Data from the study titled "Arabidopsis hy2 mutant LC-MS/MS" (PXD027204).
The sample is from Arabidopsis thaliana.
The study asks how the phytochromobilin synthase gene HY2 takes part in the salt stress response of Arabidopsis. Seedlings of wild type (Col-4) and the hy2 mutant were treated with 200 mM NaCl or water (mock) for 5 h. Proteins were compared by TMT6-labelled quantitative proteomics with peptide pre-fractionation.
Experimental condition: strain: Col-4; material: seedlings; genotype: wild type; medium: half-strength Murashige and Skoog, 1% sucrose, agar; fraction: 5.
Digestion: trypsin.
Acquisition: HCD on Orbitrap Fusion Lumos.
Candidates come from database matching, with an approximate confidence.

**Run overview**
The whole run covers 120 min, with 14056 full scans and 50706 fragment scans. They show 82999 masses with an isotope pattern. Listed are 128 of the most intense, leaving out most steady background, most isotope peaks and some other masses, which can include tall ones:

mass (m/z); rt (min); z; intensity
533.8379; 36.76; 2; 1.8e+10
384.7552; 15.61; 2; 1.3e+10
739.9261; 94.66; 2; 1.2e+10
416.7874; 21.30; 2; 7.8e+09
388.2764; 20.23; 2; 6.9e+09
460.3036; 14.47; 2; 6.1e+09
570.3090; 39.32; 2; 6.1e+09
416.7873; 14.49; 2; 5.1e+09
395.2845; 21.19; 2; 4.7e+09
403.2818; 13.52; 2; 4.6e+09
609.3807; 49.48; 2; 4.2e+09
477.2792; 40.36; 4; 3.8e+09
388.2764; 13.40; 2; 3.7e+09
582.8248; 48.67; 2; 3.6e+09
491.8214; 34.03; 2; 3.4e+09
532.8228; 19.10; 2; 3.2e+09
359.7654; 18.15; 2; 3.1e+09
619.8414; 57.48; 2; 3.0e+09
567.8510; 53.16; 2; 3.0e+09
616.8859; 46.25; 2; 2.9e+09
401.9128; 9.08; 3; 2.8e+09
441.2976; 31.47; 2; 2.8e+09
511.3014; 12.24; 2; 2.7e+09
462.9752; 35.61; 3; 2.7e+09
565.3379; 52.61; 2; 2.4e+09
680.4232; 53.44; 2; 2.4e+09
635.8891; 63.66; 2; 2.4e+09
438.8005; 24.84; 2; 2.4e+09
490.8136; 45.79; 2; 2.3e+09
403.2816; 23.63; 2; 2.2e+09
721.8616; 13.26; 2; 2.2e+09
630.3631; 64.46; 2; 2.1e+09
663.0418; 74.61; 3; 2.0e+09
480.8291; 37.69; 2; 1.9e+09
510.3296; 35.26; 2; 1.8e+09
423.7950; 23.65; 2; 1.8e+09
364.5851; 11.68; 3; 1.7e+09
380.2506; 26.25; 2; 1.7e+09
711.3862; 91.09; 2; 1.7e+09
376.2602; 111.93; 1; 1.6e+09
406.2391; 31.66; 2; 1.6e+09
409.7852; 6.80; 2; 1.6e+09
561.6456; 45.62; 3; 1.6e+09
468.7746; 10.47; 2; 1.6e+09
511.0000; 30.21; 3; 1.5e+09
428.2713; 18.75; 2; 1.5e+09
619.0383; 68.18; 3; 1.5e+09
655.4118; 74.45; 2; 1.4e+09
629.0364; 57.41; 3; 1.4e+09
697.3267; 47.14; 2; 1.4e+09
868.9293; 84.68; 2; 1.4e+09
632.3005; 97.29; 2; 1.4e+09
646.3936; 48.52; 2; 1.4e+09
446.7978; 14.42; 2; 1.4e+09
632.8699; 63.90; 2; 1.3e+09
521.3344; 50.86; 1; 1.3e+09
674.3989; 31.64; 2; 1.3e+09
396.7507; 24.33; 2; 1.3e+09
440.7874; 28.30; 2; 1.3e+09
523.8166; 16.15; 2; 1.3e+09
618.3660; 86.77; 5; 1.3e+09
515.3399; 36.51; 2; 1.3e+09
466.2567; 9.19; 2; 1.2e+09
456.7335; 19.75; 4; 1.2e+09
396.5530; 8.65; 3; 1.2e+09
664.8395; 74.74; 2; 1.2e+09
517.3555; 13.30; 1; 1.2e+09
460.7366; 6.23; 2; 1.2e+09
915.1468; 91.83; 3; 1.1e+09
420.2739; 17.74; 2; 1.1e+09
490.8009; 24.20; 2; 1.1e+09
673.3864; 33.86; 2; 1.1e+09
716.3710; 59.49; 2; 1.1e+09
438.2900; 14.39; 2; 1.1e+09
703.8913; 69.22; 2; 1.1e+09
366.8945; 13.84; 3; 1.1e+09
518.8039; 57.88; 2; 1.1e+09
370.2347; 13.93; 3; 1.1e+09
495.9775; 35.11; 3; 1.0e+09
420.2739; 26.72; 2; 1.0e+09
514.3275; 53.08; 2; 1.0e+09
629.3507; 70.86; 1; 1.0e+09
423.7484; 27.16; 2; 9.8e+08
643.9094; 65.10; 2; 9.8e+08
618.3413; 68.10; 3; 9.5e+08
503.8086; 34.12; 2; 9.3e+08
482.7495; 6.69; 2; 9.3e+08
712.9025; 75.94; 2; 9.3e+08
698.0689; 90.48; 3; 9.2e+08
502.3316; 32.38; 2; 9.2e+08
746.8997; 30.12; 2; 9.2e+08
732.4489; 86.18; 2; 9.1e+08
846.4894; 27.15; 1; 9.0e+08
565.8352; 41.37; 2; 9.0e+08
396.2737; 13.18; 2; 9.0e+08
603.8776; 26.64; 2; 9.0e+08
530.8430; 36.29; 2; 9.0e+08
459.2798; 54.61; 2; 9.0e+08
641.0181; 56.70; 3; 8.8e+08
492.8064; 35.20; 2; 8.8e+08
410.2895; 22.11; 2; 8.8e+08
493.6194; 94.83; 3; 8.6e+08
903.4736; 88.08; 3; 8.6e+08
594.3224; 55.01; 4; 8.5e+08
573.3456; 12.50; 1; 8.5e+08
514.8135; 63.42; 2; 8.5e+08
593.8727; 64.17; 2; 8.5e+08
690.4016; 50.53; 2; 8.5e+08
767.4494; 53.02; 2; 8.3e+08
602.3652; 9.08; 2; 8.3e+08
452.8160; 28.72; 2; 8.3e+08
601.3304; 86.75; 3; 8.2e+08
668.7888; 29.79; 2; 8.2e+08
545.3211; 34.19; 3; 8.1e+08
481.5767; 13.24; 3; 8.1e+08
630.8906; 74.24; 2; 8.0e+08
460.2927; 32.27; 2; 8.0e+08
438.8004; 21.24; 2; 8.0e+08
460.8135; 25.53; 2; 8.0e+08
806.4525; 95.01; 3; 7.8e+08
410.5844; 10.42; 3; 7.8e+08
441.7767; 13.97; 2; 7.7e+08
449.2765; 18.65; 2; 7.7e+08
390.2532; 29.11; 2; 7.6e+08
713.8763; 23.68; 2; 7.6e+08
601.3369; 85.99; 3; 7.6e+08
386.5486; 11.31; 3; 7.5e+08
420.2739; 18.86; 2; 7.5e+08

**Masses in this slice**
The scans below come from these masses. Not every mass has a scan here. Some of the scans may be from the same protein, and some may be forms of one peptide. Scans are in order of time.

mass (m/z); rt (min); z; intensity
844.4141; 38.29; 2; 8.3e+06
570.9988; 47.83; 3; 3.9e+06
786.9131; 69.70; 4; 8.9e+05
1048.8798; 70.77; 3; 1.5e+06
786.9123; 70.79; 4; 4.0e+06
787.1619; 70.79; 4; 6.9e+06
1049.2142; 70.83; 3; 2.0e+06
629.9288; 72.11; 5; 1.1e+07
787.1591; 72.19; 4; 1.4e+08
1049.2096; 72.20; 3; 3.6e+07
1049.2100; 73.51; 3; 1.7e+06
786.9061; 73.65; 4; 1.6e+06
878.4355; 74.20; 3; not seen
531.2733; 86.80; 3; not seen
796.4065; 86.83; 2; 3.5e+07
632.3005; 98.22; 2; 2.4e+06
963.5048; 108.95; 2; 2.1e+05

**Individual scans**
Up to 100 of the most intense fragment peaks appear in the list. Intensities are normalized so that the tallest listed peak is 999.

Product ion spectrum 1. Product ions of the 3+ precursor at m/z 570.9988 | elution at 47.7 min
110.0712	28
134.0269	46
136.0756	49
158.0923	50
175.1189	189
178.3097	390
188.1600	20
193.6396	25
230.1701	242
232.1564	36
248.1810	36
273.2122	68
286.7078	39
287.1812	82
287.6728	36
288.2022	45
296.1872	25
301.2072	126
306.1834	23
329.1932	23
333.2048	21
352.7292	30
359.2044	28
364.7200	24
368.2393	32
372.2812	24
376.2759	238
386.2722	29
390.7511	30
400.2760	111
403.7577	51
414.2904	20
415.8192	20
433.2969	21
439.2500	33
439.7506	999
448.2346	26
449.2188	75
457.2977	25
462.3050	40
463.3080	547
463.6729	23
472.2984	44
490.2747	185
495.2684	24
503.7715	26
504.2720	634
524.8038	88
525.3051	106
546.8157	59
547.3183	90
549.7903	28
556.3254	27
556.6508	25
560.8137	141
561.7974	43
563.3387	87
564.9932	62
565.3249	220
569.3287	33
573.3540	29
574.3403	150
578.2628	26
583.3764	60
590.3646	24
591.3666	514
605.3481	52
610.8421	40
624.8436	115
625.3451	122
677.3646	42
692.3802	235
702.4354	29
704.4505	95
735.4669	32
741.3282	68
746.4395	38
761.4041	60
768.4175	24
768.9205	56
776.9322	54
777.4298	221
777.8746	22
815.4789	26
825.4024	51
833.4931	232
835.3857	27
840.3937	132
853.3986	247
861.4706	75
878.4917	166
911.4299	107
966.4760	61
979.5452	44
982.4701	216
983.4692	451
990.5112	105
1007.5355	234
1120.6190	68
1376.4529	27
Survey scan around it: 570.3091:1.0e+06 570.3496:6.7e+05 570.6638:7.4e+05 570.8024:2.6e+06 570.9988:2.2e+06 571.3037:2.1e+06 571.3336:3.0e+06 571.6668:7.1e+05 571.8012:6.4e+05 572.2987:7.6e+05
Candidate peptides:
1. [+229.1629]-RLTYDEIQSK[+229.1629] (prob. 99%)
Peak identities: imm Y at 136.0756, b1(2+) at 193.6396, cleaved tag at 230.1701, y2(2+) at 232.1564, y3-H2O(2+) at 287.1812, y3-NH3(2+) at 287.6728, y3(2+) at 296.1872, y4(2+) at 352.7292, y1 at 376.2759, b1 at 386.2722, b5(2+) at 439.7506, y2 at 463.3080, b6-H2O(2+) at 495.2684, b6(2+) at 504.2720, b7(2+) at 560.8137, p-H2O(3+) at 564.9932, p-NH3(3+) at 565.3249, y3-H2O at 573.3540, y3-NH3 at 574.3403, b3-NH3 at 583.3764, y3 at 591.3666, b8(2+) at 624.8436, b8(2+) M+1 at 625.3451, y4 at 704.4505, b4-NH3 at 746.4395, y5-H2O at 815.4789, y5 at 833.4931, b5-NH3 at 861.4706, b5 at 878.4917, a6 at 979.5452, b6-NH3 at 990.5112, b6 at 1007.5355, b7 at 1120.6190

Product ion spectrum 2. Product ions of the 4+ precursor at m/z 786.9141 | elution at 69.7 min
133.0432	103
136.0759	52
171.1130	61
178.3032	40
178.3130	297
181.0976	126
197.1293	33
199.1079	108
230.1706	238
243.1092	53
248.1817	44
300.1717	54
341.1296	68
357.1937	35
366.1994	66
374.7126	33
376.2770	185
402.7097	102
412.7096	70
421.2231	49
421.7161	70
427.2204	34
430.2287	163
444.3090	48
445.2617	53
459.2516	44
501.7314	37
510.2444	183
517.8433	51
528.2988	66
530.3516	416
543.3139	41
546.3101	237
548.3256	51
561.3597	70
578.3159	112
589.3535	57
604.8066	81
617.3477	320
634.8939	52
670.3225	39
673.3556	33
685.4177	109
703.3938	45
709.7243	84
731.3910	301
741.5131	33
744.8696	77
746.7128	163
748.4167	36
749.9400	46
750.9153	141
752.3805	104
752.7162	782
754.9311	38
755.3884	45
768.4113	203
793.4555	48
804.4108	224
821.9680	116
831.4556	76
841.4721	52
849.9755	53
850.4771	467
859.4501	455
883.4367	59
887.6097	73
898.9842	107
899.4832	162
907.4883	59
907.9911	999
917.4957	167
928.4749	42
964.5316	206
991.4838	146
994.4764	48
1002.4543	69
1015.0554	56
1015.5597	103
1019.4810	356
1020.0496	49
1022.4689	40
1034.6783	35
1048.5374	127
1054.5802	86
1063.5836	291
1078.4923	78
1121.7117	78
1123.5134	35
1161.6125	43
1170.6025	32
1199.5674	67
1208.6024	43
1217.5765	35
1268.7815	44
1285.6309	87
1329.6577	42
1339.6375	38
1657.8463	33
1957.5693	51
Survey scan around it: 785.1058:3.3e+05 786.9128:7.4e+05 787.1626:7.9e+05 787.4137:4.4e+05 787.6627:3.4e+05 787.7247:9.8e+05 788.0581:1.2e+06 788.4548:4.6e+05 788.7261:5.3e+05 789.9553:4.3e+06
Candidate peptides:
1. [+229.1629]-GTGTANQC[+57.0215]PTIDGGSETFSFK[+229.1629]PGK[+229.1629] (prob. 99%)
Peak identities: imm C(cam) at 133.0432, internal PT-CO at 171.1130, internal PT-H2O at 181.0976, internal PT at 199.1079, cleaved tag at 230.1706, internal NQ at 243.1092, y1 at 376.2770, internal PTID at 427.2204, y4(2+) at 444.3090, b3 at 445.2617, y5(2+) at 517.8433, b4-H2O at 528.2988, y3 at 530.3516, b4 at 546.3101, y6(2+) at 561.3597, a5 at 589.3535, b5 at 617.3477, y7(2+) at 634.8939, y8(2+) at 685.4177, a6 at 703.3938, b6 at 731.3910, y9(2+) at 749.9400, y10(2+) at 793.4555, y11(2+) at 821.9680, a7 at 831.4556, y12-H2O(2+) at 841.4721, y12(2+) at 850.4771, b7 at 859.4501, y4 at 887.6097, y13-H2O(2+) at 898.9842, y13-NH3(2+) at 899.4832, y13(2+) at 907.9911, y14(2+) at 964.5316, a8 at 991.4838, b8-NH3 at 1002.4543, y15(2+) at 1015.0554, y15(2+) M+1 at 1015.5597, b8 at 1019.4810, y5 at 1034.6783, y16-H2O(2+) at 1054.5802, y16(2+) at 1063.5836, y6 at 1121.7117, b10-H2O at 1199.5674, b10 at 1217.5765, y7 at 1268.7815

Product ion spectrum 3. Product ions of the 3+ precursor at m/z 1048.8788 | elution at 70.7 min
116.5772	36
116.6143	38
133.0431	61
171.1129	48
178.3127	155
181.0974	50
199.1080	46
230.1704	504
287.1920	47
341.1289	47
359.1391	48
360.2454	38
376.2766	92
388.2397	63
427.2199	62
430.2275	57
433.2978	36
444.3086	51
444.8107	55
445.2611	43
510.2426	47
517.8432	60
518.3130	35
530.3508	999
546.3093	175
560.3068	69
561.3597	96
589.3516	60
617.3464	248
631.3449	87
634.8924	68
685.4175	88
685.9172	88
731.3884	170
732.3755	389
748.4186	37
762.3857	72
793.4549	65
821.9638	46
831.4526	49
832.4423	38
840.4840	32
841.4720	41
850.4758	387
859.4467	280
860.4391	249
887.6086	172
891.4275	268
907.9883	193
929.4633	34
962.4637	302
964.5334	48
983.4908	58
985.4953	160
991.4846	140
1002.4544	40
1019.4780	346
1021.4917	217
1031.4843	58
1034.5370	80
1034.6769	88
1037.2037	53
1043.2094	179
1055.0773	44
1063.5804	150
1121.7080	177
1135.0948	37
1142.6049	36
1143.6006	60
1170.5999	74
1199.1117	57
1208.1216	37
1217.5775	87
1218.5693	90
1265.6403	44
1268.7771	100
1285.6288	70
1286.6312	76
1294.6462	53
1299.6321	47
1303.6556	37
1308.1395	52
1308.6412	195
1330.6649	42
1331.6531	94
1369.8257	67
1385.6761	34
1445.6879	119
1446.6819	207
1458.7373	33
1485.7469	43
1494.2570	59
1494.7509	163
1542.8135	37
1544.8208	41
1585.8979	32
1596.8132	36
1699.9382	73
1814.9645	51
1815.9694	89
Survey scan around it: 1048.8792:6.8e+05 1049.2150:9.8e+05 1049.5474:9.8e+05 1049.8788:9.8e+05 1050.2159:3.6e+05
Same neutral mass as scan 2, in a different charge state. The peaks in common include that scan's y7(2+), y8(2+), y10(2+), y11(2+), y12(2+), y13(2+), y14(2+) and y16(2+).
Candidate peptides:
1. [+229.1629]-GTGTANQC[+57.0215]PTIDGGSETFSFK[+229.1629]PGK[+229.1629] (prob. 99%)
Peak identities: imm C(cam) at 133.0431, internal PT-CO at 171.1129, internal PT-H2O at 181.0974, internal PT at 199.1080, cleaved tag at 230.1704, b1 at 287.1920, internal C[+57.0215]PT-H2O at 341.1289, internal C[+57.0215]PT at 359.1391, a2 at 360.2454, y1 at 376.2766, b2 at 388.2397, internal PTID at 427.2199, y2 at 433.2978, y4(2+) at 444.3086, y4(2+) M+1 at 444.8107, b3 at 445.2611, y5(2+) at 517.8432, a4 at 518.3130, y3 at 530.3508, b4 at 546.3093, y6(2+) at 561.3597, a5 at 589.3516, b5 at 617.3464, y7(2+) at 634.8924, y8(2+) at 685.4175, y8(2+) M+1 at 685.9172, b6 at 731.3884, y10(2+) at 793.4549, y11(2+) at 821.9638, a7 at 831.4526, y12-H2O(2+) at 841.4720, y12(2+) at 850.4758, b7 at 859.4467, y4 at 887.6086, y13(2+) at 907.9883, y14(2+) at 964.5334, a8 at 991.4846, b8-NH3 at 1002.4544, b8 at 1019.4780, y5 at 1034.6769, p-NH3(3+) at 1043.2094, y16-NH3(2+) at 1055.0773, y16(2+) at 1063.5804, y6 at 1121.7080, y17(2+) at 1143.6006, y18-NH3(2+) at 1199.1117, b10 at 1217.5775, y7 at 1268.7771, b21-NH3(2+) at 1299.6321, b21(2+) at 1308.1395, b11 at 1330.6649, y8 at 1369.8257, b12 at 1445.6879, b12 M+1 at 1446.6819, y10 at 1585.8979, y12 at 1699.9382, y13 at 1814.9645, y13 M+1 at 1815.9694

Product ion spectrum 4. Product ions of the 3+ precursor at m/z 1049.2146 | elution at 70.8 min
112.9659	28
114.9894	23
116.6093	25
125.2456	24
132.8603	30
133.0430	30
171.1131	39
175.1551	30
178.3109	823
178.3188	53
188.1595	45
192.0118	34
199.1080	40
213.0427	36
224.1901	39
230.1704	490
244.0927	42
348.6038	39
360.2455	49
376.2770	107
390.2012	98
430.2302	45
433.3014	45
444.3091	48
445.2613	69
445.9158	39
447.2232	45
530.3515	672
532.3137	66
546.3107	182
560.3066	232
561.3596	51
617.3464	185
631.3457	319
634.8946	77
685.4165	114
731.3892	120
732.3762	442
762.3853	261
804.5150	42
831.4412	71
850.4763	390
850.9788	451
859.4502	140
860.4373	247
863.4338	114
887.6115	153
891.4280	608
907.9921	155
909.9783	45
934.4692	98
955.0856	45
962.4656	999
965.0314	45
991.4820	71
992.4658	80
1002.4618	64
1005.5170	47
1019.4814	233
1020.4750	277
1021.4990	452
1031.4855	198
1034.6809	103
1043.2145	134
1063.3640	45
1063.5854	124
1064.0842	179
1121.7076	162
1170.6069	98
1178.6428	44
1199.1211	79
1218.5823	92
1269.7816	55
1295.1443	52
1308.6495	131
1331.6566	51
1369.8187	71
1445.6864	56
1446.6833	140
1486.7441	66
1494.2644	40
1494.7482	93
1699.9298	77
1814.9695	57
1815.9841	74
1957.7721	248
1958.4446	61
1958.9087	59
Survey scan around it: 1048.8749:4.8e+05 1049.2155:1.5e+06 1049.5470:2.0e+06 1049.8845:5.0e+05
Candidate peptides:
1. [+229.1629]-GTGTANQC[+57.0215]PTIDGGSETFSFK[+229.1629]PGK[+229.1629] picked at isotope +1 (prob. 75%)
2. [+229.1629]-GTGTAN[+0.9840]QC[+57.0215]PTIDGGSETFSFK[+229.1629]PGK[+229.1629] (prob. 25%)
A deamidated peptide is hard to tell from a heavier isotope of the unmodified one.
Peak identities, assuming the first: imm C(cam) at 133.0430, cleaved tag at 230.1704, a2 at 360.2455, y1 at 376.2770, y2 at 433.3014, y4(2+) at 444.3091, b3 at 445.2613, y3 at 530.3515, b4 at 546.3107, y6(2+) at 561.3596, b5 at 617.3464, y7(2+) at 634.8946, y8(2+) at 685.4165, b6 at 731.3892, y12(2+) at 850.4763, y12(2+) M+1 at 850.9788, b7 at 859.4502, y4 at 887.6115, y13(2+) at 907.9921, a8 at 991.4820, b8-NH3 at 1002.4618, b8 at 1019.4814, y5 at 1034.6809, p-NH3(3+) at 1043.2145, y16(2+) at 1063.5854, y16(2+) M+1 at 1064.0842, y6 at 1121.7076, y18-NH3(2+) at 1199.1211, y8 at 1369.8187, b12 at 1445.6864, b12 M+1 at 1446.6833, y13 at 1814.9695, y13 M+1 at 1815.9841

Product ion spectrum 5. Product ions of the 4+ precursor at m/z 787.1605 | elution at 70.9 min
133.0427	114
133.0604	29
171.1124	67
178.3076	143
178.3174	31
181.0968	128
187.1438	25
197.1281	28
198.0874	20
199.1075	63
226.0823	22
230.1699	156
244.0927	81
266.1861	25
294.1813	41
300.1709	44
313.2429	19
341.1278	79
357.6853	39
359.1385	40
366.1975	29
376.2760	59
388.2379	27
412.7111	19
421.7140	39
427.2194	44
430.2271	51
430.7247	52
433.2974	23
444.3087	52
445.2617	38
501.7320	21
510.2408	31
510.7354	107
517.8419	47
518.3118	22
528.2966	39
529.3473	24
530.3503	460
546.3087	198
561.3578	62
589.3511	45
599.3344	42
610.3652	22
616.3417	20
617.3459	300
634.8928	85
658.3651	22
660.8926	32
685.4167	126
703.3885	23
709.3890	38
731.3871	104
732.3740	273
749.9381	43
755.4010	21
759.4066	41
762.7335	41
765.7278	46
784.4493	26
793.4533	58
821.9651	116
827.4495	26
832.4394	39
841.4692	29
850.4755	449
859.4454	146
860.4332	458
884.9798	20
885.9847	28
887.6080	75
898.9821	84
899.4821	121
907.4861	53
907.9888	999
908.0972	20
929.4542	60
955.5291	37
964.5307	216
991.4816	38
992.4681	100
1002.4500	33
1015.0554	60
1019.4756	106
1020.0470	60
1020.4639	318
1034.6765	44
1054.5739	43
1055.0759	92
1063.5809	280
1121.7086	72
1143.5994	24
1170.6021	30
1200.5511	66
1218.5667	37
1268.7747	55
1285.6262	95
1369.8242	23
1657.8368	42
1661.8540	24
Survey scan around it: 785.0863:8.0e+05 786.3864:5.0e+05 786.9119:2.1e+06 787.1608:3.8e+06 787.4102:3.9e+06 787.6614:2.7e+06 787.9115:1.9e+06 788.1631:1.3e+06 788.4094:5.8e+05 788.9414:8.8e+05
Relative to scan 2, this peptide measures about 0.99 Da heavier. The peaks in common include scan 2's y9(2+), y10(2+), y11(2+), y12(2+), y13(2+), y14(2+), y15(2+) and y16(2+). Shifted by that mass: that scan's b6 to 732.3740, b7 to 860.4332, b8 to 1020.4639, b10 to 1218.5667.
Candidate peptides:
1. [+229.1629]-GTGTAN[+0.9840]QC[+57.0215]PTIDGGSETFSFK[+229.1629]PGK[+229.1629] (prob. 75%)
2. [+229.1629]-GTGTANQ[+0.9840]C[+57.0215]PTIDGGSETFSFK[+229.1629]PGK[+229.1629] (prob. 15%)
3. [+229.1629]-GTGTANQC[+57.0215]PTIDGGSETFSFK[+229.1629]PGK[+229.1629] picked at isotope +1 (prob. 5%)
Peak identities, assuming the first: imm C(cam) at 133.0427, internal PT-CO at 171.1124, internal PT-H2O at 181.0968, internal PT at 199.1075, cleaved tag at 230.1699, internal N[+0.9840]Q at 244.0927, internal C[+57.0215]PT-H2O at 341.1278, internal C[+57.0215]PT at 359.1385, y1 at 376.2760, b2 at 388.2379, internal PTID at 427.2194, y2 at 433.2974, y4(2+) at 444.3087, b3 at 445.2617, y5(2+) at 517.8419, a4 at 518.3118, b4-H2O at 528.2966, y3 at 530.3503, b4 at 546.3087, y6(2+) at 561.3578, a5 at 589.3511, b5-H2O at 599.3344, b5 at 617.3459, y7(2+) at 634.8928, y8(2+) at 685.4167, y16(3+) at 709.3890, b6 at 732.3740, y9(2+) at 749.9381, y17(3+) at 762.7335, y10-H2O(2+) at 784.4493, y10(2+) at 793.4533, y11(2+) at 821.9651, a7 at 832.4394, y12-H2O(2+) at 841.4692, y12(2+) at 850.4755, b7 at 860.4332, y4 at 887.6080, y13-H2O(2+) at 898.9821, y13-NH3(2+) at 899.4821, y13(2+) at 907.9888, y14-H2O(2+) at 955.5291, y14(2+) at 964.5307, a8 at 992.4681, b8-H2O at 1002.4500, y15(2+) at 1015.0554, b8 at 1020.4639, y5 at 1034.6765, y16-H2O(2+) at 1054.5739, y16-NH3(2+) at 1055.0759, y16(2+) at 1063.5809, y6 at 1121.7086, y17(2+) at 1143.5994, b10-H2O at 1200.5511, b10 at 1218.5667, y7 at 1268.7747, y8 at 1369.8242

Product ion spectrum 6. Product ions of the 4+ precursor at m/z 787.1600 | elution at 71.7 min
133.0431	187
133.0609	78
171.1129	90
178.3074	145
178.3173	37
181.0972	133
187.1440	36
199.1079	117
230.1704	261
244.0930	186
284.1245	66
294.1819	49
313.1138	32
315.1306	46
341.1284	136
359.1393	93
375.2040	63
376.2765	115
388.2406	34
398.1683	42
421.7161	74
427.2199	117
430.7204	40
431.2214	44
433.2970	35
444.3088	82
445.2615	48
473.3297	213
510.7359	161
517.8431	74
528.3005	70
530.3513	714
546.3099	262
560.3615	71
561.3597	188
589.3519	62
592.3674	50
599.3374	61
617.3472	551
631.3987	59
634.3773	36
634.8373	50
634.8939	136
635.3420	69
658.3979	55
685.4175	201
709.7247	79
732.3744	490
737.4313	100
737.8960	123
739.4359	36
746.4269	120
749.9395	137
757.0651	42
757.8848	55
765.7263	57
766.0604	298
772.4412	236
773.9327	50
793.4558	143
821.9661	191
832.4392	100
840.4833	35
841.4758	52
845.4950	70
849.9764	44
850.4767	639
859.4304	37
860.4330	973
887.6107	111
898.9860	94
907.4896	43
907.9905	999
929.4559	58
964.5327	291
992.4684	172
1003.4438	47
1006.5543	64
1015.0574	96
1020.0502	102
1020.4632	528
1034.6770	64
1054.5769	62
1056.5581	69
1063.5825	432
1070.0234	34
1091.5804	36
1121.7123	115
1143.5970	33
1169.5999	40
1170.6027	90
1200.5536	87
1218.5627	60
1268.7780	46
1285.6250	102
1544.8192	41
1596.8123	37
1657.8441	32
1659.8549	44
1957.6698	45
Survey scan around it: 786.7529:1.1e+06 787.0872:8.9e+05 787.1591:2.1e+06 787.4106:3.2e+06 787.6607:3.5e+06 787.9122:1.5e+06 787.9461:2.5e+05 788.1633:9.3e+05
Compared with scan 2, the neutral mass is about 0.98 Da heavier. Shared peaks include scan 2's y9(2+), y10(2+), y11(2+), y12(2+), y13(2+), y14(2+), y15(2+) and y16(2+). Shifted by that mass: scan 2's b6 to 732.3744, b7 to 860.4330, b8 to 1020.4632, b10 to 1218.5627.
Candidate peptides:
1. [+229.1629]-GTGTAN[+0.9840]QC[+57.0215]PTIDGGSETFSFK[+229.1629]PGK[+229.1629] (prob. 99%)
Peak identities: imm C(cam) at 133.0431, internal PT-CO at 171.1129, internal PT-H2O at 181.0972, internal PT at 199.1079, cleaved tag at 230.1704, internal N[+0.9840]Q at 244.0930, internal AN[+0.9840]Q at 315.1306, internal C[+57.0215]PT-H2O at 341.1284, internal C[+57.0215]PT at 359.1393, y1 at 376.2765, b2 at 388.2406, internal PTID at 427.2199, y2 at 433.2970, y4(2+) at 444.3088, b3 at 445.2615, y5(2+) at 517.8431, b4-H2O at 528.3005, y3 at 530.3513, b4 at 546.3099, y6(2+) at 561.3597, a5 at 589.3519, internal SFK[+229.1629] at 592.3674, b5-H2O at 599.3374, b5 at 617.3472, y7(2+) at 634.8939, y8(2+) at 685.4175, b6 at 732.3744, internal FSFK[+229.1629] at 739.4359, y9(2+) at 749.9395, y10(2+) at 793.4558, y11(2+) at 821.9661, a7 at 832.4392, y12-H2O(2+) at 841.4758, y12(2+) at 850.4767, b7 at 860.4330, y4 at 887.6107, y13-H2O(2+) at 898.9860, y13(2+) at 907.9905, y14(2+) at 964.5327, a8 at 992.4684, b8-NH3 at 1003.4438, y15(2+) at 1015.0574, b8 at 1020.4632, y5 at 1034.6770, y16-H2O(2+) at 1054.5769, y16(2+) at 1063.5825, y6 at 1121.7123, y17(2+) at 1143.5970, b10-H2O at 1200.5536, b10 at 1218.5627, y7 at 1268.7780

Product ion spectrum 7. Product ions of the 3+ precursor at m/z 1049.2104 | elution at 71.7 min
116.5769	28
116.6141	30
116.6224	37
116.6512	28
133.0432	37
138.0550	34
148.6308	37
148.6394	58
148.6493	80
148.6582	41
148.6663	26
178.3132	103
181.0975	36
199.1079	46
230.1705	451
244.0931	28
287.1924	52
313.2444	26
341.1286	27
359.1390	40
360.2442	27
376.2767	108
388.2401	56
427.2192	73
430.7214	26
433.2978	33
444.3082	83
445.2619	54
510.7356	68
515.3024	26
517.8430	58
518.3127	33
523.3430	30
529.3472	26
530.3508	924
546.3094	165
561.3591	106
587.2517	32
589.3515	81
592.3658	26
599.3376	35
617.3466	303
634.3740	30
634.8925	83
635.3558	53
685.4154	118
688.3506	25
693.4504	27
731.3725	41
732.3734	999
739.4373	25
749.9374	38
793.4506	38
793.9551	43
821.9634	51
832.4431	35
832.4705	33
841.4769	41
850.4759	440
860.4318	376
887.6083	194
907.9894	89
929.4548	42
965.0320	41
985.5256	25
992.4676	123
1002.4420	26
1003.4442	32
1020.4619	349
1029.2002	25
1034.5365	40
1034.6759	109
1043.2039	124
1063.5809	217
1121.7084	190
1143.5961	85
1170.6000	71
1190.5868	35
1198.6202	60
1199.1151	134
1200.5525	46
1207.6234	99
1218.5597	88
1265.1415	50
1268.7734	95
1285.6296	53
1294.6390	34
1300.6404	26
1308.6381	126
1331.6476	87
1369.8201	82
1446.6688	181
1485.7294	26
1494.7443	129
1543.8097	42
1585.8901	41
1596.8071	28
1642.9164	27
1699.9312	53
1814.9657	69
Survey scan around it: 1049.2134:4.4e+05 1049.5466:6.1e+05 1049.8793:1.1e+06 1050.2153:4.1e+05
Same neutral mass as scan 6, in a different charge state and at about the same time. Recurring here: that scan's y8(2+), y9(2+), y10(2+), y11(2+), y12(2+), y13(2+), y16(2+) and y17(2+).
Candidate peptides:
1. [+229.1629]-GTGTAN[+0.9840]QC[+57.0215]PTIDGGSETFSFK[+229.1629]PGK[+229.1629] (prob. 99%)
Peak identities: imm C(cam) at 133.0432, internal PT-H2O at 181.0975, internal PT at 199.1079, cleaved tag at 230.1705, internal N[+0.9840]Q at 244.0931, b1 at 287.1924, internal C[+57.0215]PT-H2O at 341.1286, internal C[+57.0215]PT at 359.1390, a2 at 360.2442, y1 at 376.2767, b2 at 388.2401, internal PTID at 427.2192, y2 at 433.2978, y4(2+) at 444.3082, b3 at 445.2619, y5(2+) at 517.8430, a4 at 518.3127, y3 at 530.3508, b4 at 546.3094, y6(2+) at 561.3591, a5 at 589.3515, internal SFK[+229.1629] at 592.3658, b5-H2O at 599.3376, b5 at 617.3466, y7(2+) at 634.8925, y8(2+) at 685.4154, b6 at 732.3734, internal FSFK[+229.1629] at 739.4373, y9(2+) at 749.9374, y10(2+) at 793.4506, y10(2+) M+1 at 793.9551, y11(2+) at 821.9634, y12-H2O(2+) at 841.4769, y12(2+) at 850.4759, b7 at 860.4318, y4 at 887.6083, y13(2+) at 907.9894, a8 at 992.4676, b8-NH3 at 1003.4442, b8 at 1020.4619, y5 at 1034.6759, p-H2O(3+) at 1043.2039, y16(2+) at 1063.5809, y6 at 1121.7084, y17(2+) at 1143.5961, y18-H2O(2+) at 1198.6202, y18-NH3(2+) at 1199.1151, b10-H2O at 1200.5525, y18(2+) at 1207.6234, b10 at 1218.5597, y19(2+) at 1265.1415, y7 at 1268.7734, b21(2+) at 1308.6381, b11 at 1331.6476, y8 at 1369.8201, b12 at 1446.6688, y10 at 1585.8901, y11 at 1642.9164, y12 at 1699.9312, y13 at 1814.9657

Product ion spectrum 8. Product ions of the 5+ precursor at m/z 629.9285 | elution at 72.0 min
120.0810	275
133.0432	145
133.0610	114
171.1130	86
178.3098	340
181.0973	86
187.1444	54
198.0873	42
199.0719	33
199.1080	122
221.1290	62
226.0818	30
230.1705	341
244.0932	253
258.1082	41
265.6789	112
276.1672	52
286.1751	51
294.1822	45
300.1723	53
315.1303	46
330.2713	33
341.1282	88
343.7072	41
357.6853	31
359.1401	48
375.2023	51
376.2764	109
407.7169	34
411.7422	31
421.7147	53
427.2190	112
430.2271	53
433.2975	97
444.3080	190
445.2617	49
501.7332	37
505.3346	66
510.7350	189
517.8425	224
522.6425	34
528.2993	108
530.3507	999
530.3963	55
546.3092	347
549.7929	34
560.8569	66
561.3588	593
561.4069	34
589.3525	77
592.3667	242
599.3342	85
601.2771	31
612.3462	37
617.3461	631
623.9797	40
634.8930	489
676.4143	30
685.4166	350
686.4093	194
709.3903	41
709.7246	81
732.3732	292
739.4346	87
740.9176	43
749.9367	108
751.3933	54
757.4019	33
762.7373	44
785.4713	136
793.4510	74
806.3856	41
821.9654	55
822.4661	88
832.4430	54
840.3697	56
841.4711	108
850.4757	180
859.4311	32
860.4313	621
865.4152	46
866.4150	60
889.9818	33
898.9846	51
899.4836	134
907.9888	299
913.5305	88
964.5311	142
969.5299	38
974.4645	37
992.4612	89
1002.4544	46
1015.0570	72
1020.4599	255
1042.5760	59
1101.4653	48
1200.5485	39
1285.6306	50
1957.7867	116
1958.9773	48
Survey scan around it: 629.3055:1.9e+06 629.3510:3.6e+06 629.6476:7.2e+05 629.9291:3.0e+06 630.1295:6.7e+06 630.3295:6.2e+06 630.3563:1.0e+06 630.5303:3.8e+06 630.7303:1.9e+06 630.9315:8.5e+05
Same neutral mass as scan 7, in a different charge state and at about the same time. Shared peaks include scan 7's y6(2+), y7(2+), y8(2+), y9(2+), y10(2+), y11(2+), y12(2+) and y13(2+).
Candidate peptides:
1. [+229.1629]-GTGTAN[+0.9840]QC[+57.0215]PTIDGGSETFSFK[+229.1629]PGK[+229.1629] (prob. 90%)
Peak identities: imm F at 120.0810, imm C(cam) at 133.0432, internal PT-CO at 171.1130, internal PT-H2O at 181.0973, internal PT at 199.1080, cleaved tag at 230.1705, internal N[+0.9840]Q at 244.0932, y3(2+) at 265.6789, internal AN[+0.9840]Q at 315.1303, internal C[+57.0215]PT-H2O at 341.1282, internal C[+57.0215]PT at 359.1401, y1 at 376.2764, internal PTID at 427.2190, y2 at 433.2975, y4(2+) at 444.3080, b3 at 445.2617, internal FK[+229.1629] at 505.3346, y5(2+) at 517.8425, b4-H2O at 528.2993, y3 at 530.3507, b4 at 546.3092, y6(2+) at 561.3588, a5 at 589.3525, internal SFK[+229.1629] at 592.3667, b5-H2O at 599.3342, b5 at 617.3461, y7(2+) at 634.8930, y8-H2O(2+) at 676.4143, y8(2+) at 685.4166, y16(3+) at 709.3903, y16(3+) M+1 at 709.7246, b6 at 732.3732, internal FSFK[+229.1629] at 739.4346, y9(2+) at 749.9367, y17(3+) at 762.7373, y10(2+) at 793.4510, y11(2+) at 821.9654, y11(2+) M+1 at 822.4661, a7 at 832.4430, y12-H2O(2+) at 841.4711, y12(2+) at 850.4757, b7 at 860.4313, y13-H2O(2+) at 898.9846, y13-NH3(2+) at 899.4836, y13(2+) at 907.9888, y14(2+) at 964.5311, a8 at 992.4612, b8-H2O at 1002.4544, y15(2+) at 1015.0570, b8 at 1020.4599, b10-H2O at 1200.5485

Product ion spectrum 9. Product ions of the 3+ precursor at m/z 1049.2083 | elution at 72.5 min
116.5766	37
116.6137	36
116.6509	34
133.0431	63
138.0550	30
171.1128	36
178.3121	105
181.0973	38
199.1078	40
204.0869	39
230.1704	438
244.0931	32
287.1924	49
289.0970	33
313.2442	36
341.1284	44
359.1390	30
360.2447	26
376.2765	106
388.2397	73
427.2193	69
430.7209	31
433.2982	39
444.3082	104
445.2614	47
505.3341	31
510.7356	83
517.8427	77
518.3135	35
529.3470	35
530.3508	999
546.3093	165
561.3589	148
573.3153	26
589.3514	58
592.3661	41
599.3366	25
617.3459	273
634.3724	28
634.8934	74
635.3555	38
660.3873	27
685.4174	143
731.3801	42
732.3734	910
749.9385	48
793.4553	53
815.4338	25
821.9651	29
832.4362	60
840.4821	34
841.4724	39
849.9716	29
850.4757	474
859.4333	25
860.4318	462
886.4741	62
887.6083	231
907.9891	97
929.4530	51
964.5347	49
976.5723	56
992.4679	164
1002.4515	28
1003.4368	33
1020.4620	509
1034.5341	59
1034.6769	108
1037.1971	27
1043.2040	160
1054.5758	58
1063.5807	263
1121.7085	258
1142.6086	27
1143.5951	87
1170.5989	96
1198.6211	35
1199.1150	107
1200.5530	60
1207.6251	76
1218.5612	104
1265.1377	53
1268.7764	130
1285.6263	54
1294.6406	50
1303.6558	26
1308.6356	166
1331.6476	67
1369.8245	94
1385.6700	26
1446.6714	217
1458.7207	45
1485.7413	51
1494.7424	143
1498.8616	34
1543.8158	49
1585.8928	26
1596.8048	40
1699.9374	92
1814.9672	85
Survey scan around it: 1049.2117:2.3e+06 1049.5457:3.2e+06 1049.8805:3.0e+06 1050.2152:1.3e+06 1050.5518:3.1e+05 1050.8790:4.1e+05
The same neutral mass as scan 8, in a different charge state. The peaks in common include scan 8's y7(2+), y8(2+), y9(2+), y10(2+), y11(2+), y12(2+), y13(2+) and y14(2+).
Candidate peptides:
1. [+229.1629]-GTGTAN[+0.9840]QC[+57.0215]PTIDGGSETFSFK[+229.1629]PGK[+229.1629] (prob. 99%)
Peak identities: imm C(cam) at 133.0431, internal PT-CO at 171.1128, internal PT-H2O at 181.0973, internal PT at 199.1078, cleaved tag at 230.1704, internal N[+0.9840]Q at 244.0931, b1 at 287.1924, internal QC[+57.0215] at 289.0970, internal C[+57.0215]PT-H2O at 341.1284, internal C[+57.0215]PT at 359.1390, a2 at 360.2447, y1 at 376.2765, b2 at 388.2397, internal PTID at 427.2193, y2 at 433.2982, y4(2+) at 444.3082, b3 at 445.2614, internal FK[+229.1629] at 505.3341, y5(2+) at 517.8427, a4 at 518.3135, y3 at 530.3508, b4 at 546.3093, y6(2+) at 561.3589, a5 at 589.3514, internal SFK[+229.1629] at 592.3661, b5-H2O at 599.3366, b5 at 617.3459, y7(2+) at 634.8934, y8(2+) at 685.4174, b6 at 732.3734, y9(2+) at 749.9385, y10(2+) at 793.4553, y11(2+) at 821.9651, a7 at 832.4362, y12-H2O(2+) at 841.4724, y12(2+) at 850.4757, b7 at 860.4318, y4 at 887.6083, y13(2+) at 907.9891, y14(2+) at 964.5347, a8 at 992.4679, b8-H2O at 1002.4515, b8-NH3 at 1003.4368, b8 at 1020.4620, y5 at 1034.6769, p-H2O(3+) at 1043.2040, y16-H2O(2+) at 1054.5758, y16(2+) at 1063.5807, y6 at 1121.7085, y17(2+) at 1143.5951, y18-H2O(2+) at 1198.6211, y18-NH3(2+) at 1199.1150, b10-H2O at 1200.5530, y18(2+) at 1207.6251, b10 at 1218.5612, y19(2+) at 1265.1377, y7 at 1268.7764, a11 at 1303.6558, b21(2+) at 1308.6356, b11 at 1331.6476, y8 at 1369.8245, b23(2+) at 1385.6700, b12 at 1446.6714, y9 at 1498.8616, y10 at 1585.8928, y12 at 1699.9374, y13 at 1814.9672

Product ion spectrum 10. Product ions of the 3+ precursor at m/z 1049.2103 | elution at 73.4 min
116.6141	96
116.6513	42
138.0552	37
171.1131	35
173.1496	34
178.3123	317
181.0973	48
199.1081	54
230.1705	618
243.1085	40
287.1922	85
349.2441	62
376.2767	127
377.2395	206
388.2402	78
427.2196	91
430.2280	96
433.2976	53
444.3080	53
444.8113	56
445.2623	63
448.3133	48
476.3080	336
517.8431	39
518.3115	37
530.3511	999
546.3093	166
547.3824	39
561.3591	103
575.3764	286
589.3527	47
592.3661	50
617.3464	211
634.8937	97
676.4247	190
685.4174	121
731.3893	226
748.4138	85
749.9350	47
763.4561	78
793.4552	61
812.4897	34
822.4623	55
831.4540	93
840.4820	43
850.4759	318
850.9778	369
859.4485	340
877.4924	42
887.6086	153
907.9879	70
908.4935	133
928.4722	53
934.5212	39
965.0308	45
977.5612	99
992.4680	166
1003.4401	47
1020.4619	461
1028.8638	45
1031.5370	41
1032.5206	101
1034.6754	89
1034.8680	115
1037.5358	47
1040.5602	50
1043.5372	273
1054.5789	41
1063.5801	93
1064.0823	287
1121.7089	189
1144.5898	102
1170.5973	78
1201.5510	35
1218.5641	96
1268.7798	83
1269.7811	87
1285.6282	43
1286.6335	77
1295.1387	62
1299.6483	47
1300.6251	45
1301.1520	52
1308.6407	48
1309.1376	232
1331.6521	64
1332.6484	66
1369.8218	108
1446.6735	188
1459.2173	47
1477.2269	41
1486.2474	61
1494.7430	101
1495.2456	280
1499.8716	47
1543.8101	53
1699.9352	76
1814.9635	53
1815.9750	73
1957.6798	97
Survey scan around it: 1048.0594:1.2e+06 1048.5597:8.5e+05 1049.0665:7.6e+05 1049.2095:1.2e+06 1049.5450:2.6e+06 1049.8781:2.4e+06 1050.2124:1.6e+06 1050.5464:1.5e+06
Same precursor as scan 7, but 2 min later. A modification may sit on another residue here, which would move the fragments between the two sites. Recurring here: that scan's y8(2+), y9(2+), y10(2+), y12, y12(2+), y13, y13(2+) and y16(2+).
Candidate peptides:
1. [+229.1629]-GTGTANQ[+0.9840]C[+57.0215]PTIDGGSETFSFK[+229.1629]PGK[+229.1629] (prob. 70%)
2. [+229.1629]-GTGTAN[+0.9840]QC[+57.0215]PTIDGGSETFSFK[+229.1629]PGK[+229.1629] (prob. 15%)
The site of the modification is ambiguous.
Peak identities, assuming the first: internal PT-CO at 171.1131, internal PT-H2O at 181.0973, internal PT at 199.1081, cleaved tag at 230.1705, b1 at 287.1922, y1 at 376.2767, b2 at 388.2402, internal PTID at 427.2196, y2 at 433.2976, y4(2+) at 444.3080, y4(2+) M+1 at 444.8113, b3 at 445.2623, y5(2+) at 517.8431, a4 at 518.3115, y3 at 530.3511, b4 at 546.3093, y6(2+) at 561.3591, a5 at 589.3527, internal SFK[+229.1629] at 592.3661, b5 at 617.3464, y7(2+) at 634.8937, y8(2+) at 685.4174, b6 at 731.3893, y9(2+) at 749.9350, y10(2+) at 793.4552, y12(2+) at 850.4759, y12(2+) M+1 at 850.9778, y4 at 887.6086, y13(2+) at 907.9879, y13(2+) M+1 at 908.4935, a8 at 992.4680, b8-NH3 at 1003.4401, b8 at 1020.4619, y5 at 1034.6754, p-NH3(3+) at 1043.5372, y16-H2O(2+) at 1054.5789, y16(2+) at 1063.5801, y6 at 1121.7089, b10 at 1218.5641, y7 at 1268.7798, y7 M+1 at 1269.7811, b21(2+) at 1308.6407, b11 at 1331.6521, b11 M+1 at 1332.6484, y8 at 1369.8218, b12 at 1446.6735, y12 at 1699.9352, y13 at 1814.9635, y13 M+1 at 1815.9750

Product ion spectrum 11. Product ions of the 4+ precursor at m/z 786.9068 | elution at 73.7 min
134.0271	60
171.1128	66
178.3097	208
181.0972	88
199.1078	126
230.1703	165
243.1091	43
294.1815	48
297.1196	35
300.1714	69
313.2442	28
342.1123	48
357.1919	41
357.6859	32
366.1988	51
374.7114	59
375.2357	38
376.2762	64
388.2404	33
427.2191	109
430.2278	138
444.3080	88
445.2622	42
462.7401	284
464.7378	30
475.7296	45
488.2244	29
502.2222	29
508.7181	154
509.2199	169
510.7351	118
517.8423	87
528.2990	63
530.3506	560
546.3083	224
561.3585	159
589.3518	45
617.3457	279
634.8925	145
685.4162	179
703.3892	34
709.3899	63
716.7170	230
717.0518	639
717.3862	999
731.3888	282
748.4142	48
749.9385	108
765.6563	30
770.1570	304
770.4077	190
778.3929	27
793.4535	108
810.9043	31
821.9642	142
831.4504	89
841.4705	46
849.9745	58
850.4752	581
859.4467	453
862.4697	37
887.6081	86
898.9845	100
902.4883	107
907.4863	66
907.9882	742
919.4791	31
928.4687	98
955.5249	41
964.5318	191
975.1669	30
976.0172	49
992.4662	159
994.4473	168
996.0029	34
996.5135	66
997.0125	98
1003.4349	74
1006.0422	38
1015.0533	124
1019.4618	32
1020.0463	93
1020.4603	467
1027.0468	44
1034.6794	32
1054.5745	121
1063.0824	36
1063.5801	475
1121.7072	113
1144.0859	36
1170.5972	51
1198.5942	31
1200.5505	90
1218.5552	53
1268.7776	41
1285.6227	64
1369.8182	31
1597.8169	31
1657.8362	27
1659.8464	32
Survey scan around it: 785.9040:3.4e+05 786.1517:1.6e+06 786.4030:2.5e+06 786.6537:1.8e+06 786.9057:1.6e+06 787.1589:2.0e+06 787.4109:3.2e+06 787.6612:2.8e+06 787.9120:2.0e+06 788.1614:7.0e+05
Same neutral mass as scan 3, in a different charge state, but 3 min later. The peaks in common include scan 3's y8, y8(2+), y10(2+), y11(2+), y12(2+), y13(2+), y14(2+) and y16(2+).
Candidate peptides:
1. [+229.1629]-GTGTANQC[+57.0215]PTIDGGSETFSFK[+229.1629]PGK[+229.1629] (prob. 90%)
Peak identities: internal PT-CO at 171.1128, internal PT-H2O at 181.0972, internal PT at 199.1078, cleaved tag at 230.1703, internal NQ at 243.1091, y1 at 376.2762, b2 at 388.2404, internal PTID at 427.2191, y4(2+) at 444.3080, b3 at 445.2622, y5(2+) at 517.8423, b4-H2O at 528.2990, y3 at 530.3506, b4 at 546.3083, y6(2+) at 561.3585, a5 at 589.3518, b5 at 617.3457, y7(2+) at 634.8925, y8(2+) at 685.4162, a6 at 703.3892, y16(3+) at 709.3899, b6 at 731.3888, y9(2+) at 749.9385, y10(2+) at 793.4535, y11(2+) at 821.9642, a7 at 831.4504, y12-H2O(2+) at 841.4705, y12(2+) at 850.4752, b7 at 859.4467, y4 at 887.6081, y13-H2O(2+) at 898.9845, y13(2+) at 907.9882, y14-H2O(2+) at 955.5249, y14(2+) at 964.5318, y15-H2O(2+) at 1006.0422, y15(2+) at 1015.0533, y5 at 1034.6794, y16-H2O(2+) at 1054.5745, y16(2+) at 1063.5801, y6 at 1121.7072, b10-NH3 at 1200.5505, y7 at 1268.7776, y8 at 1369.8182

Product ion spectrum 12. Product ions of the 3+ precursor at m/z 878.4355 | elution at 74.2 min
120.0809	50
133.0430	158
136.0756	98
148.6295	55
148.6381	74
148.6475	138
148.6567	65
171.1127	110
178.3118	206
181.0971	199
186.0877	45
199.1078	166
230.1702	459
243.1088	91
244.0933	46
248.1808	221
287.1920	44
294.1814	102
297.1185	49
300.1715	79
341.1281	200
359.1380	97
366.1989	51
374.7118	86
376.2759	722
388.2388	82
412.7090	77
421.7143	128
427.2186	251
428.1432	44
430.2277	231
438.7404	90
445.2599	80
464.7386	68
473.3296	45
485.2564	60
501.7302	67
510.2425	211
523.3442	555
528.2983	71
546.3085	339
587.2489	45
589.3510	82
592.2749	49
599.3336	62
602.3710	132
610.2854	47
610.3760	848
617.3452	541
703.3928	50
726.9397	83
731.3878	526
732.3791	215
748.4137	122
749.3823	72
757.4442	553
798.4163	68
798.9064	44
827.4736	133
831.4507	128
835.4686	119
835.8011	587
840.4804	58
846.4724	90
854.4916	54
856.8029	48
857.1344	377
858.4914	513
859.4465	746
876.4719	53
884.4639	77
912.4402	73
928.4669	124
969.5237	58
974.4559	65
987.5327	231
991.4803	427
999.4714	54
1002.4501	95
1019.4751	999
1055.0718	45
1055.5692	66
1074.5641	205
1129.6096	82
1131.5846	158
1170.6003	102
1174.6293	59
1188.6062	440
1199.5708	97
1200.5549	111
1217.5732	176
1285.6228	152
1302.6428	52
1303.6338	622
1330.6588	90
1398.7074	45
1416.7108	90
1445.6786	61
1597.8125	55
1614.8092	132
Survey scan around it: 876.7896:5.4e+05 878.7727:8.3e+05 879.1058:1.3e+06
Relative to scan 11, the neutral mass is about 511.31 Da lighter. Shared peaks include scan 11's b2, b3, b4, b5, b6, b7 and y1. Shifted by that mass: that scan's y8 to 858.4914 (y5 here).
Candidate peptides:
1. [+229.1629]-GTGTANQC[+57.0215]PTIDGGSETFSFK[+229.1629] (prob. 99%)
Peak identities: imm F at 120.0809, imm C(cam) at 133.0430, internal PT-CO at 171.1127, internal PT-H2O at 181.0971, internal AN at 186.0877, internal PT at 199.1078, cleaved tag at 230.1702, internal NQ at 243.1088, b1 at 287.1920, internal C[+57.0215]PT-H2O at 341.1281, internal C[+57.0215]PT at 359.1380, y1 at 376.2759, b2 at 388.2388, internal PTID at 427.2186, b3 at 445.2599, y2 at 523.3442, b4-H2O at 528.2983, b4 at 546.3085, a5 at 589.3510, b5-H2O at 599.3336, y3 at 610.3760, b5 at 617.3452, a6 at 703.3928, b6 at 731.3878, y4 at 757.4442, y13-H2O(2+) at 798.9064, a7 at 831.4507, y5-H2O at 840.4804, y5 at 858.4914, b7 at 859.4465, y6-H2O at 969.5237, y6 at 987.5327, a8 at 991.4803, b8-NH3 at 1002.4501, b8 at 1019.4751, y7 at 1074.5641, y8 at 1131.5846, y9-H2O at 1170.6003, y9 at 1188.6062, b10-H2O at 1199.5708, b10-NH3 at 1200.5549, b10 at 1217.5732, y10-H2O at 1285.6228, y10 at 1303.6338, b11 at 1330.6588, y11-H2O at 1398.7074, y11 at 1416.7108, b12 at 1445.6786, y13 at 1614.8092

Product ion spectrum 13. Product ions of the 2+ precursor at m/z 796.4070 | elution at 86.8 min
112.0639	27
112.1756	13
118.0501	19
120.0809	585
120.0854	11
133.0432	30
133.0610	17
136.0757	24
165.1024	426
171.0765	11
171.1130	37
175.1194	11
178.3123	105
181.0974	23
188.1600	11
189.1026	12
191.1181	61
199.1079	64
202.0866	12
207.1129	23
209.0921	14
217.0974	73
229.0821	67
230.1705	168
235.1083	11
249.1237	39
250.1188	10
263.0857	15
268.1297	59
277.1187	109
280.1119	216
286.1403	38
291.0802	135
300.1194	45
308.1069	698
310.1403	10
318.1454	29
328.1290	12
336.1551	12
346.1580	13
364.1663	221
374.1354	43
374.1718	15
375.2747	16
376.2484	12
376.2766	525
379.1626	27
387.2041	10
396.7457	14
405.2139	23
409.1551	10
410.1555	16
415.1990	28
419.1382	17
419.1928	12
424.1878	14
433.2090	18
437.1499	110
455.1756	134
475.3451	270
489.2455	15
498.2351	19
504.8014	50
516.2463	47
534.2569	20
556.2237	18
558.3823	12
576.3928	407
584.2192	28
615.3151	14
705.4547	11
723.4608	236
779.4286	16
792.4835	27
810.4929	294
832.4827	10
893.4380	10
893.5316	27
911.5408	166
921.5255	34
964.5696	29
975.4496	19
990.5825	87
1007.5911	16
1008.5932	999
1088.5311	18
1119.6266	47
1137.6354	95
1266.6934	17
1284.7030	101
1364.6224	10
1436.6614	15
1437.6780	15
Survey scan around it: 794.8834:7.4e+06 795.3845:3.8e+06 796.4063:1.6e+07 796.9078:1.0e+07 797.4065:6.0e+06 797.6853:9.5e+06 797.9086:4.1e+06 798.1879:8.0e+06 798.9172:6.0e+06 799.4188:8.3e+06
Candidate peptides:
1. FC[+57.0215]FEPTSFTVK[+229.1629] (prob. 99%)
Peak identities: imm F at 120.0809, imm C(cam) at 133.0432, internal PT-CO at 171.1130, internal PT-H2O at 181.0974, internal PT at 199.1079, internal SF-CO at 207.1129, internal SF-H2O at 217.0974, cleaved tag at 230.1705, internal SF at 235.1083, internal FT at 249.1237, internal PTS-H2O at 268.1297, internal FE at 277.1187, a2 at 280.1119, internal PTS at 286.1403, b2 at 308.1069, internal TSF-H2O at 318.1454, internal TSF at 336.1551, internal FEP at 374.1718, y1 at 376.2766, y5-H2O(2+) at 396.7457, internal C[+57.0215]FE-H2O at 419.1382, internal PTSF at 433.2090, internal C[+57.0215]FE at 437.1499, b3 at 455.1756, y2 at 475.3451, y7(2+) at 504.8014, internal PTSFT at 534.2569, a4 at 556.2237, y3-H2O at 558.3823, y3 at 576.3928, b4 at 584.2192, y4-H2O at 705.4547, y4 at 723.4608, y5-H2O at 792.4835, y5 at 810.4929, y6-H2O at 893.5316, y6 at 911.5408, y7-H2O at 990.5825, y7 at 1008.5932, y8-H2O at 1119.6266, y8 at 1137.6354, y9-H2O at 1266.6934, y9 at 1284.7030

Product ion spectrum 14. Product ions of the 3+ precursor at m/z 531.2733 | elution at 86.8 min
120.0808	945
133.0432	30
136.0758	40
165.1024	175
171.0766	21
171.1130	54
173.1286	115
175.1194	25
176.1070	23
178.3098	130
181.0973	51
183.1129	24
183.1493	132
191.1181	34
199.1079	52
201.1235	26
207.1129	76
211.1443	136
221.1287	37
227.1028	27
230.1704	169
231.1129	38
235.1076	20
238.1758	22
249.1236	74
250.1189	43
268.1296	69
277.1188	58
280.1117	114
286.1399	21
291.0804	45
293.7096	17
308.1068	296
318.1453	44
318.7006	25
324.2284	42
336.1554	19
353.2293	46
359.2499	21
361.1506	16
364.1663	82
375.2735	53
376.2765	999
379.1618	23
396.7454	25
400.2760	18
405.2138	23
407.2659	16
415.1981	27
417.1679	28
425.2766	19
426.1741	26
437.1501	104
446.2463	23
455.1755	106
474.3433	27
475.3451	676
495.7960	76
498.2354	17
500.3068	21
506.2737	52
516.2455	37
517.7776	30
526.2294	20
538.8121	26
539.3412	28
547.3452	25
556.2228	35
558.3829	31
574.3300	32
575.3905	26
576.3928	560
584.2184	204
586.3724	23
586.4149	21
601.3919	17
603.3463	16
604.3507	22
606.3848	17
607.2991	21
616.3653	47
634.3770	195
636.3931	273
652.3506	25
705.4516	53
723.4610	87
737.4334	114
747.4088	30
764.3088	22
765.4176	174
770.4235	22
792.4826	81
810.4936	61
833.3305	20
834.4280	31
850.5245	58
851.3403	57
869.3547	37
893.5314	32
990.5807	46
Same neutral mass as scan 13, at another charge and at about the same time. Shared peaks include that scan's b2, b3, b4, y1, y2, y3, y4 and y5.
Candidate peptides:
1. FC[+57.0215]FEPTSFTVK[+229.1629] (prob. 99%)
Peak identities: imm F at 120.0808, imm C(cam) at 133.0432, internal PT-CO at 171.1130, internal TV-CO at 173.1286, internal PT-H2O at 181.0973, internal TV-H2O at 183.1129, internal PT at 199.1079, internal TV at 201.1235, internal SF-CO at 207.1129, internal FT-CO at 221.1287, internal EP at 227.1028, cleaved tag at 230.1704, internal FT-H2O at 231.1129, internal SF at 235.1076, y2(2+) at 238.1758, internal FT at 249.1236, internal PTS-H2O at 268.1296, internal FE at 277.1188, a2 at 280.1117, internal PTS at 286.1399, b2 at 308.1068, internal TSF-H2O at 318.1453, internal TSF at 336.1554, y4-H2O(2+) at 353.2293, y1-NH3 at 359.2499, y1 at 376.2765, y5-H2O(2+) at 396.7454, internal C[+57.0215]FE at 437.1501, b3 at 455.1755, y2 at 475.3451, y7-H2O(2+) at 495.7960, a4 at 556.2228, y3-H2O at 558.3829, y3 at 576.3928, b4 at 584.2184, y4-H2O at 705.4516, y4 at 723.4610, b6-H2O at 764.3088, y5-H2O at 792.4826, y5 at 810.4936, b7-H2O at 851.3403, b7 at 869.3547, y6-H2O at 893.5314, y7-H2O at 990.5807

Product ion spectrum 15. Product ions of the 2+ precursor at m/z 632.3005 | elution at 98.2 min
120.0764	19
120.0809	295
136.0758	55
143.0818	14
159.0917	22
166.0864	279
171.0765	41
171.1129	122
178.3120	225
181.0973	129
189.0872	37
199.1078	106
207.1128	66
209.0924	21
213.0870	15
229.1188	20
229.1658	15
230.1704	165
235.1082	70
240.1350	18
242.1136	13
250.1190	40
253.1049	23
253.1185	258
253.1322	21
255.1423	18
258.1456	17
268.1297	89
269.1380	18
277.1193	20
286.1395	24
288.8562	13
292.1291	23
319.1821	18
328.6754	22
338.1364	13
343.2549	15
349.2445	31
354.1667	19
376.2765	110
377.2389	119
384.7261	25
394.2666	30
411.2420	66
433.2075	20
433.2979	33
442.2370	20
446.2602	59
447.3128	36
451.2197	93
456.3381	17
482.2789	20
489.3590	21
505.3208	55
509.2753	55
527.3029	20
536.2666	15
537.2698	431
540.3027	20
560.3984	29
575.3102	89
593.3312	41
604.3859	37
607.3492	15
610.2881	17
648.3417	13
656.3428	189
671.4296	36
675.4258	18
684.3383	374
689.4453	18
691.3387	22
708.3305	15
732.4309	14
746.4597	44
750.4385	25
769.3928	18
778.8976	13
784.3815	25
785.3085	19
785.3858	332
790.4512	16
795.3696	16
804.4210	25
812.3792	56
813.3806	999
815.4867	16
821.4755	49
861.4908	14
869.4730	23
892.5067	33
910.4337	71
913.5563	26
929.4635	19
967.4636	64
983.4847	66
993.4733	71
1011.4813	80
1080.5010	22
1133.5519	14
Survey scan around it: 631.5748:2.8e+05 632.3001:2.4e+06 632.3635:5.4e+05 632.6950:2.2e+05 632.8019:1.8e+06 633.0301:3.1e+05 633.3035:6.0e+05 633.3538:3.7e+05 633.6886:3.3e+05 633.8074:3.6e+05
Candidate peptides:
1. [+229.1629]-FC[+57.0215]FEPTSF (prob. 99%)
Peak identities: imm F at 120.0809, y1 at 166.0864, internal TS-H2O at 171.0765, internal PT-CO at 171.1129, internal PT-H2O at 181.0973, internal TS at 189.0872, internal PT at 199.1078, cleaved tag at 230.1704, y2-H2O at 235.1082, y2 at 253.1185, internal PTS-H2O at 268.1297, internal FE at 277.1193, internal PTS at 286.1395, a1 at 349.2445, y3 at 354.1667, b1 at 377.2389, y4-H2O at 433.2075, y4 at 451.2197, a2 at 509.2753, b2 at 537.2698, a3 at 656.3428, b3 at 684.3383, a4 at 785.3858, b4-H2O at 795.3696, b4 at 813.3806, b5 at 910.4337, a6 at 983.4847, b6-H2O at 993.4733, b6 at 1011.4813, b7-H2O at 1080.5010

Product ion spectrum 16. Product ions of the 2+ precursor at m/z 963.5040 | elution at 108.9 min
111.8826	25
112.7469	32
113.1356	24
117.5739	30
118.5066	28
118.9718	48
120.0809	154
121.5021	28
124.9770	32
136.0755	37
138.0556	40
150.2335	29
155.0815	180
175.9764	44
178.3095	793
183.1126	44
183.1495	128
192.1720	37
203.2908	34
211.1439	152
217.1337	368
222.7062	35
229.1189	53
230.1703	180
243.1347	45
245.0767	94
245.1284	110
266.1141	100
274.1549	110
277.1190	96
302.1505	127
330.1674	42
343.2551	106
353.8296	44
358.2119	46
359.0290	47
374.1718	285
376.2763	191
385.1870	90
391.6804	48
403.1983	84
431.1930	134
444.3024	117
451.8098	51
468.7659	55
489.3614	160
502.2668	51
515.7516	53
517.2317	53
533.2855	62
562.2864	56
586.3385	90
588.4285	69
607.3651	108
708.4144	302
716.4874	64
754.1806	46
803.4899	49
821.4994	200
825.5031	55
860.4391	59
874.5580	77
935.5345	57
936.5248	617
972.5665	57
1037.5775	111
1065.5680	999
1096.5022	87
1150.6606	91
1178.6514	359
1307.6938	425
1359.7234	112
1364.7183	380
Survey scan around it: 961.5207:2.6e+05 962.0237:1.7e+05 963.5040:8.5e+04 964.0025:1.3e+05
Candidate peptides:
1. [+229.1629]-LTYTLDEIEGPFEVA (prob. 99%)
Peak identities: imm F at 120.0809, imm Y at 136.0755, internal GP at 155.0815, internal PF-CO at 217.1337, internal LD at 229.1189, cleaved tag at 230.1703, internal EI at 243.1347, internal DE at 245.0767, internal PF at 245.1284, internal FE at 277.1190, internal GPF at 302.1505, internal TLD at 330.1674, b1 at 343.2551, internal PFE at 374.1718, internal EGPF at 431.1930, b2 at 444.3024, y5 at 562.2864, b3 at 607.3651, b4 at 708.4144, b5-H2O at 803.4899, b5 at 821.4994, b6 at 936.5248, a7 at 1037.5775, b7 at 1065.5680, a8 at 1150.6606, b8 at 1178.6514, b9 at 1307.6938, b10 at 1364.7183

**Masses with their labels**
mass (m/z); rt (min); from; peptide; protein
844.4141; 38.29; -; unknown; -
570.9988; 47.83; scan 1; [+229.1629]-RLTYDEIQSK[+229.1629]; PSBO1 (or a close relative)
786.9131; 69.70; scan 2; [+229.1629]-GTGTANQC[+57.0215]PTIDGGSETFSFK[+229.1629]PGK[+229.1629]; PSBO1
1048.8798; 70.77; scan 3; [+229.1629]-GTGTANQC[+57.0215]PTIDGGSETFSFK[+229.1629]PGK[+229.1629]; PSBO1
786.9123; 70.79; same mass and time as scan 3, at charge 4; [+229.1629]-GTGTANQC[+57.0215]PTIDGGSETFSFK[+229.1629]PGK[+229.1629]; PSBO1
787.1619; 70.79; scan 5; [+229.1629]-GTGTAN[+0.9840]QC[+57.0215]PTIDGGSETFSFK[+229.1629]PGK[+229.1629] (modification uncertain); PSBO1
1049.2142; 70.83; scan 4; [+229.1629]-GTGTANQC[+57.0215]PTIDGGSETFSFK[+229.1629]PGK[+229.1629] picked at isotope +1 (uncertain); PSBO1
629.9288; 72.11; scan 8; [+229.1629]-GTGTAN[+0.9840]QC[+57.0215]PTIDGGSETFSFK[+229.1629]PGK[+229.1629]; PSBO1
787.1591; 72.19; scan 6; [+229.1629]-GTGTAN[+0.9840]QC[+57.0215]PTIDGGSETFSFK[+229.1629]PGK[+229.1629]; PSBO1
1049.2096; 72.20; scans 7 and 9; [+229.1629]-GTGTAN[+0.9840]QC[+57.0215]PTIDGGSETFSFK[+229.1629]PGK[+229.1629]; PSBO1
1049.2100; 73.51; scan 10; [+229.1629]-GTGTANQ[+0.9840]C[+57.0215]PTIDGGSETFSFK[+229.1629]PGK[+229.1629] (site uncertain); PSBO1
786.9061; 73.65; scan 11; [+229.1629]-GTGTANQC[+57.0215]PTIDGGSETFSFK[+229.1629]PGK[+229.1629]; PSBO1
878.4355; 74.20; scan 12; [+229.1629]-GTGTANQC[+57.0215]PTIDGGSETFSFK[+229.1629]; PSBO1 (or a close relative)
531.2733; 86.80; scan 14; FC[+57.0215]FEPTSFTVK[+229.1629]; PSBO1 (or a close relative)
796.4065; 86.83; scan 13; FC[+57.0215]FEPTSFTVK[+229.1629]; PSBO1 (or a close relative)
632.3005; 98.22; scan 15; [+229.1629]-FC[+57.0215]FEPTSF; PSBO1 (or a close relative)
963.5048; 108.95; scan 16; [+229.1629]-LTYTLDEIEGPFEVA; PSBO1

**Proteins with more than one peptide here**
- Scans 1, 2, 3, 4, 5, 6, 7, 8, 9, 10, 11, 12, 13, 14, 15 and 16: 6 peptides of Oxygen-evolving enhancer protein 1-1, chloroplastic (PSBO1, P23321). These scans cover residues 91-100, 107-130, 136-146 and 167-181 of its 332 residues. 4 of the peptides could also come from a close relative.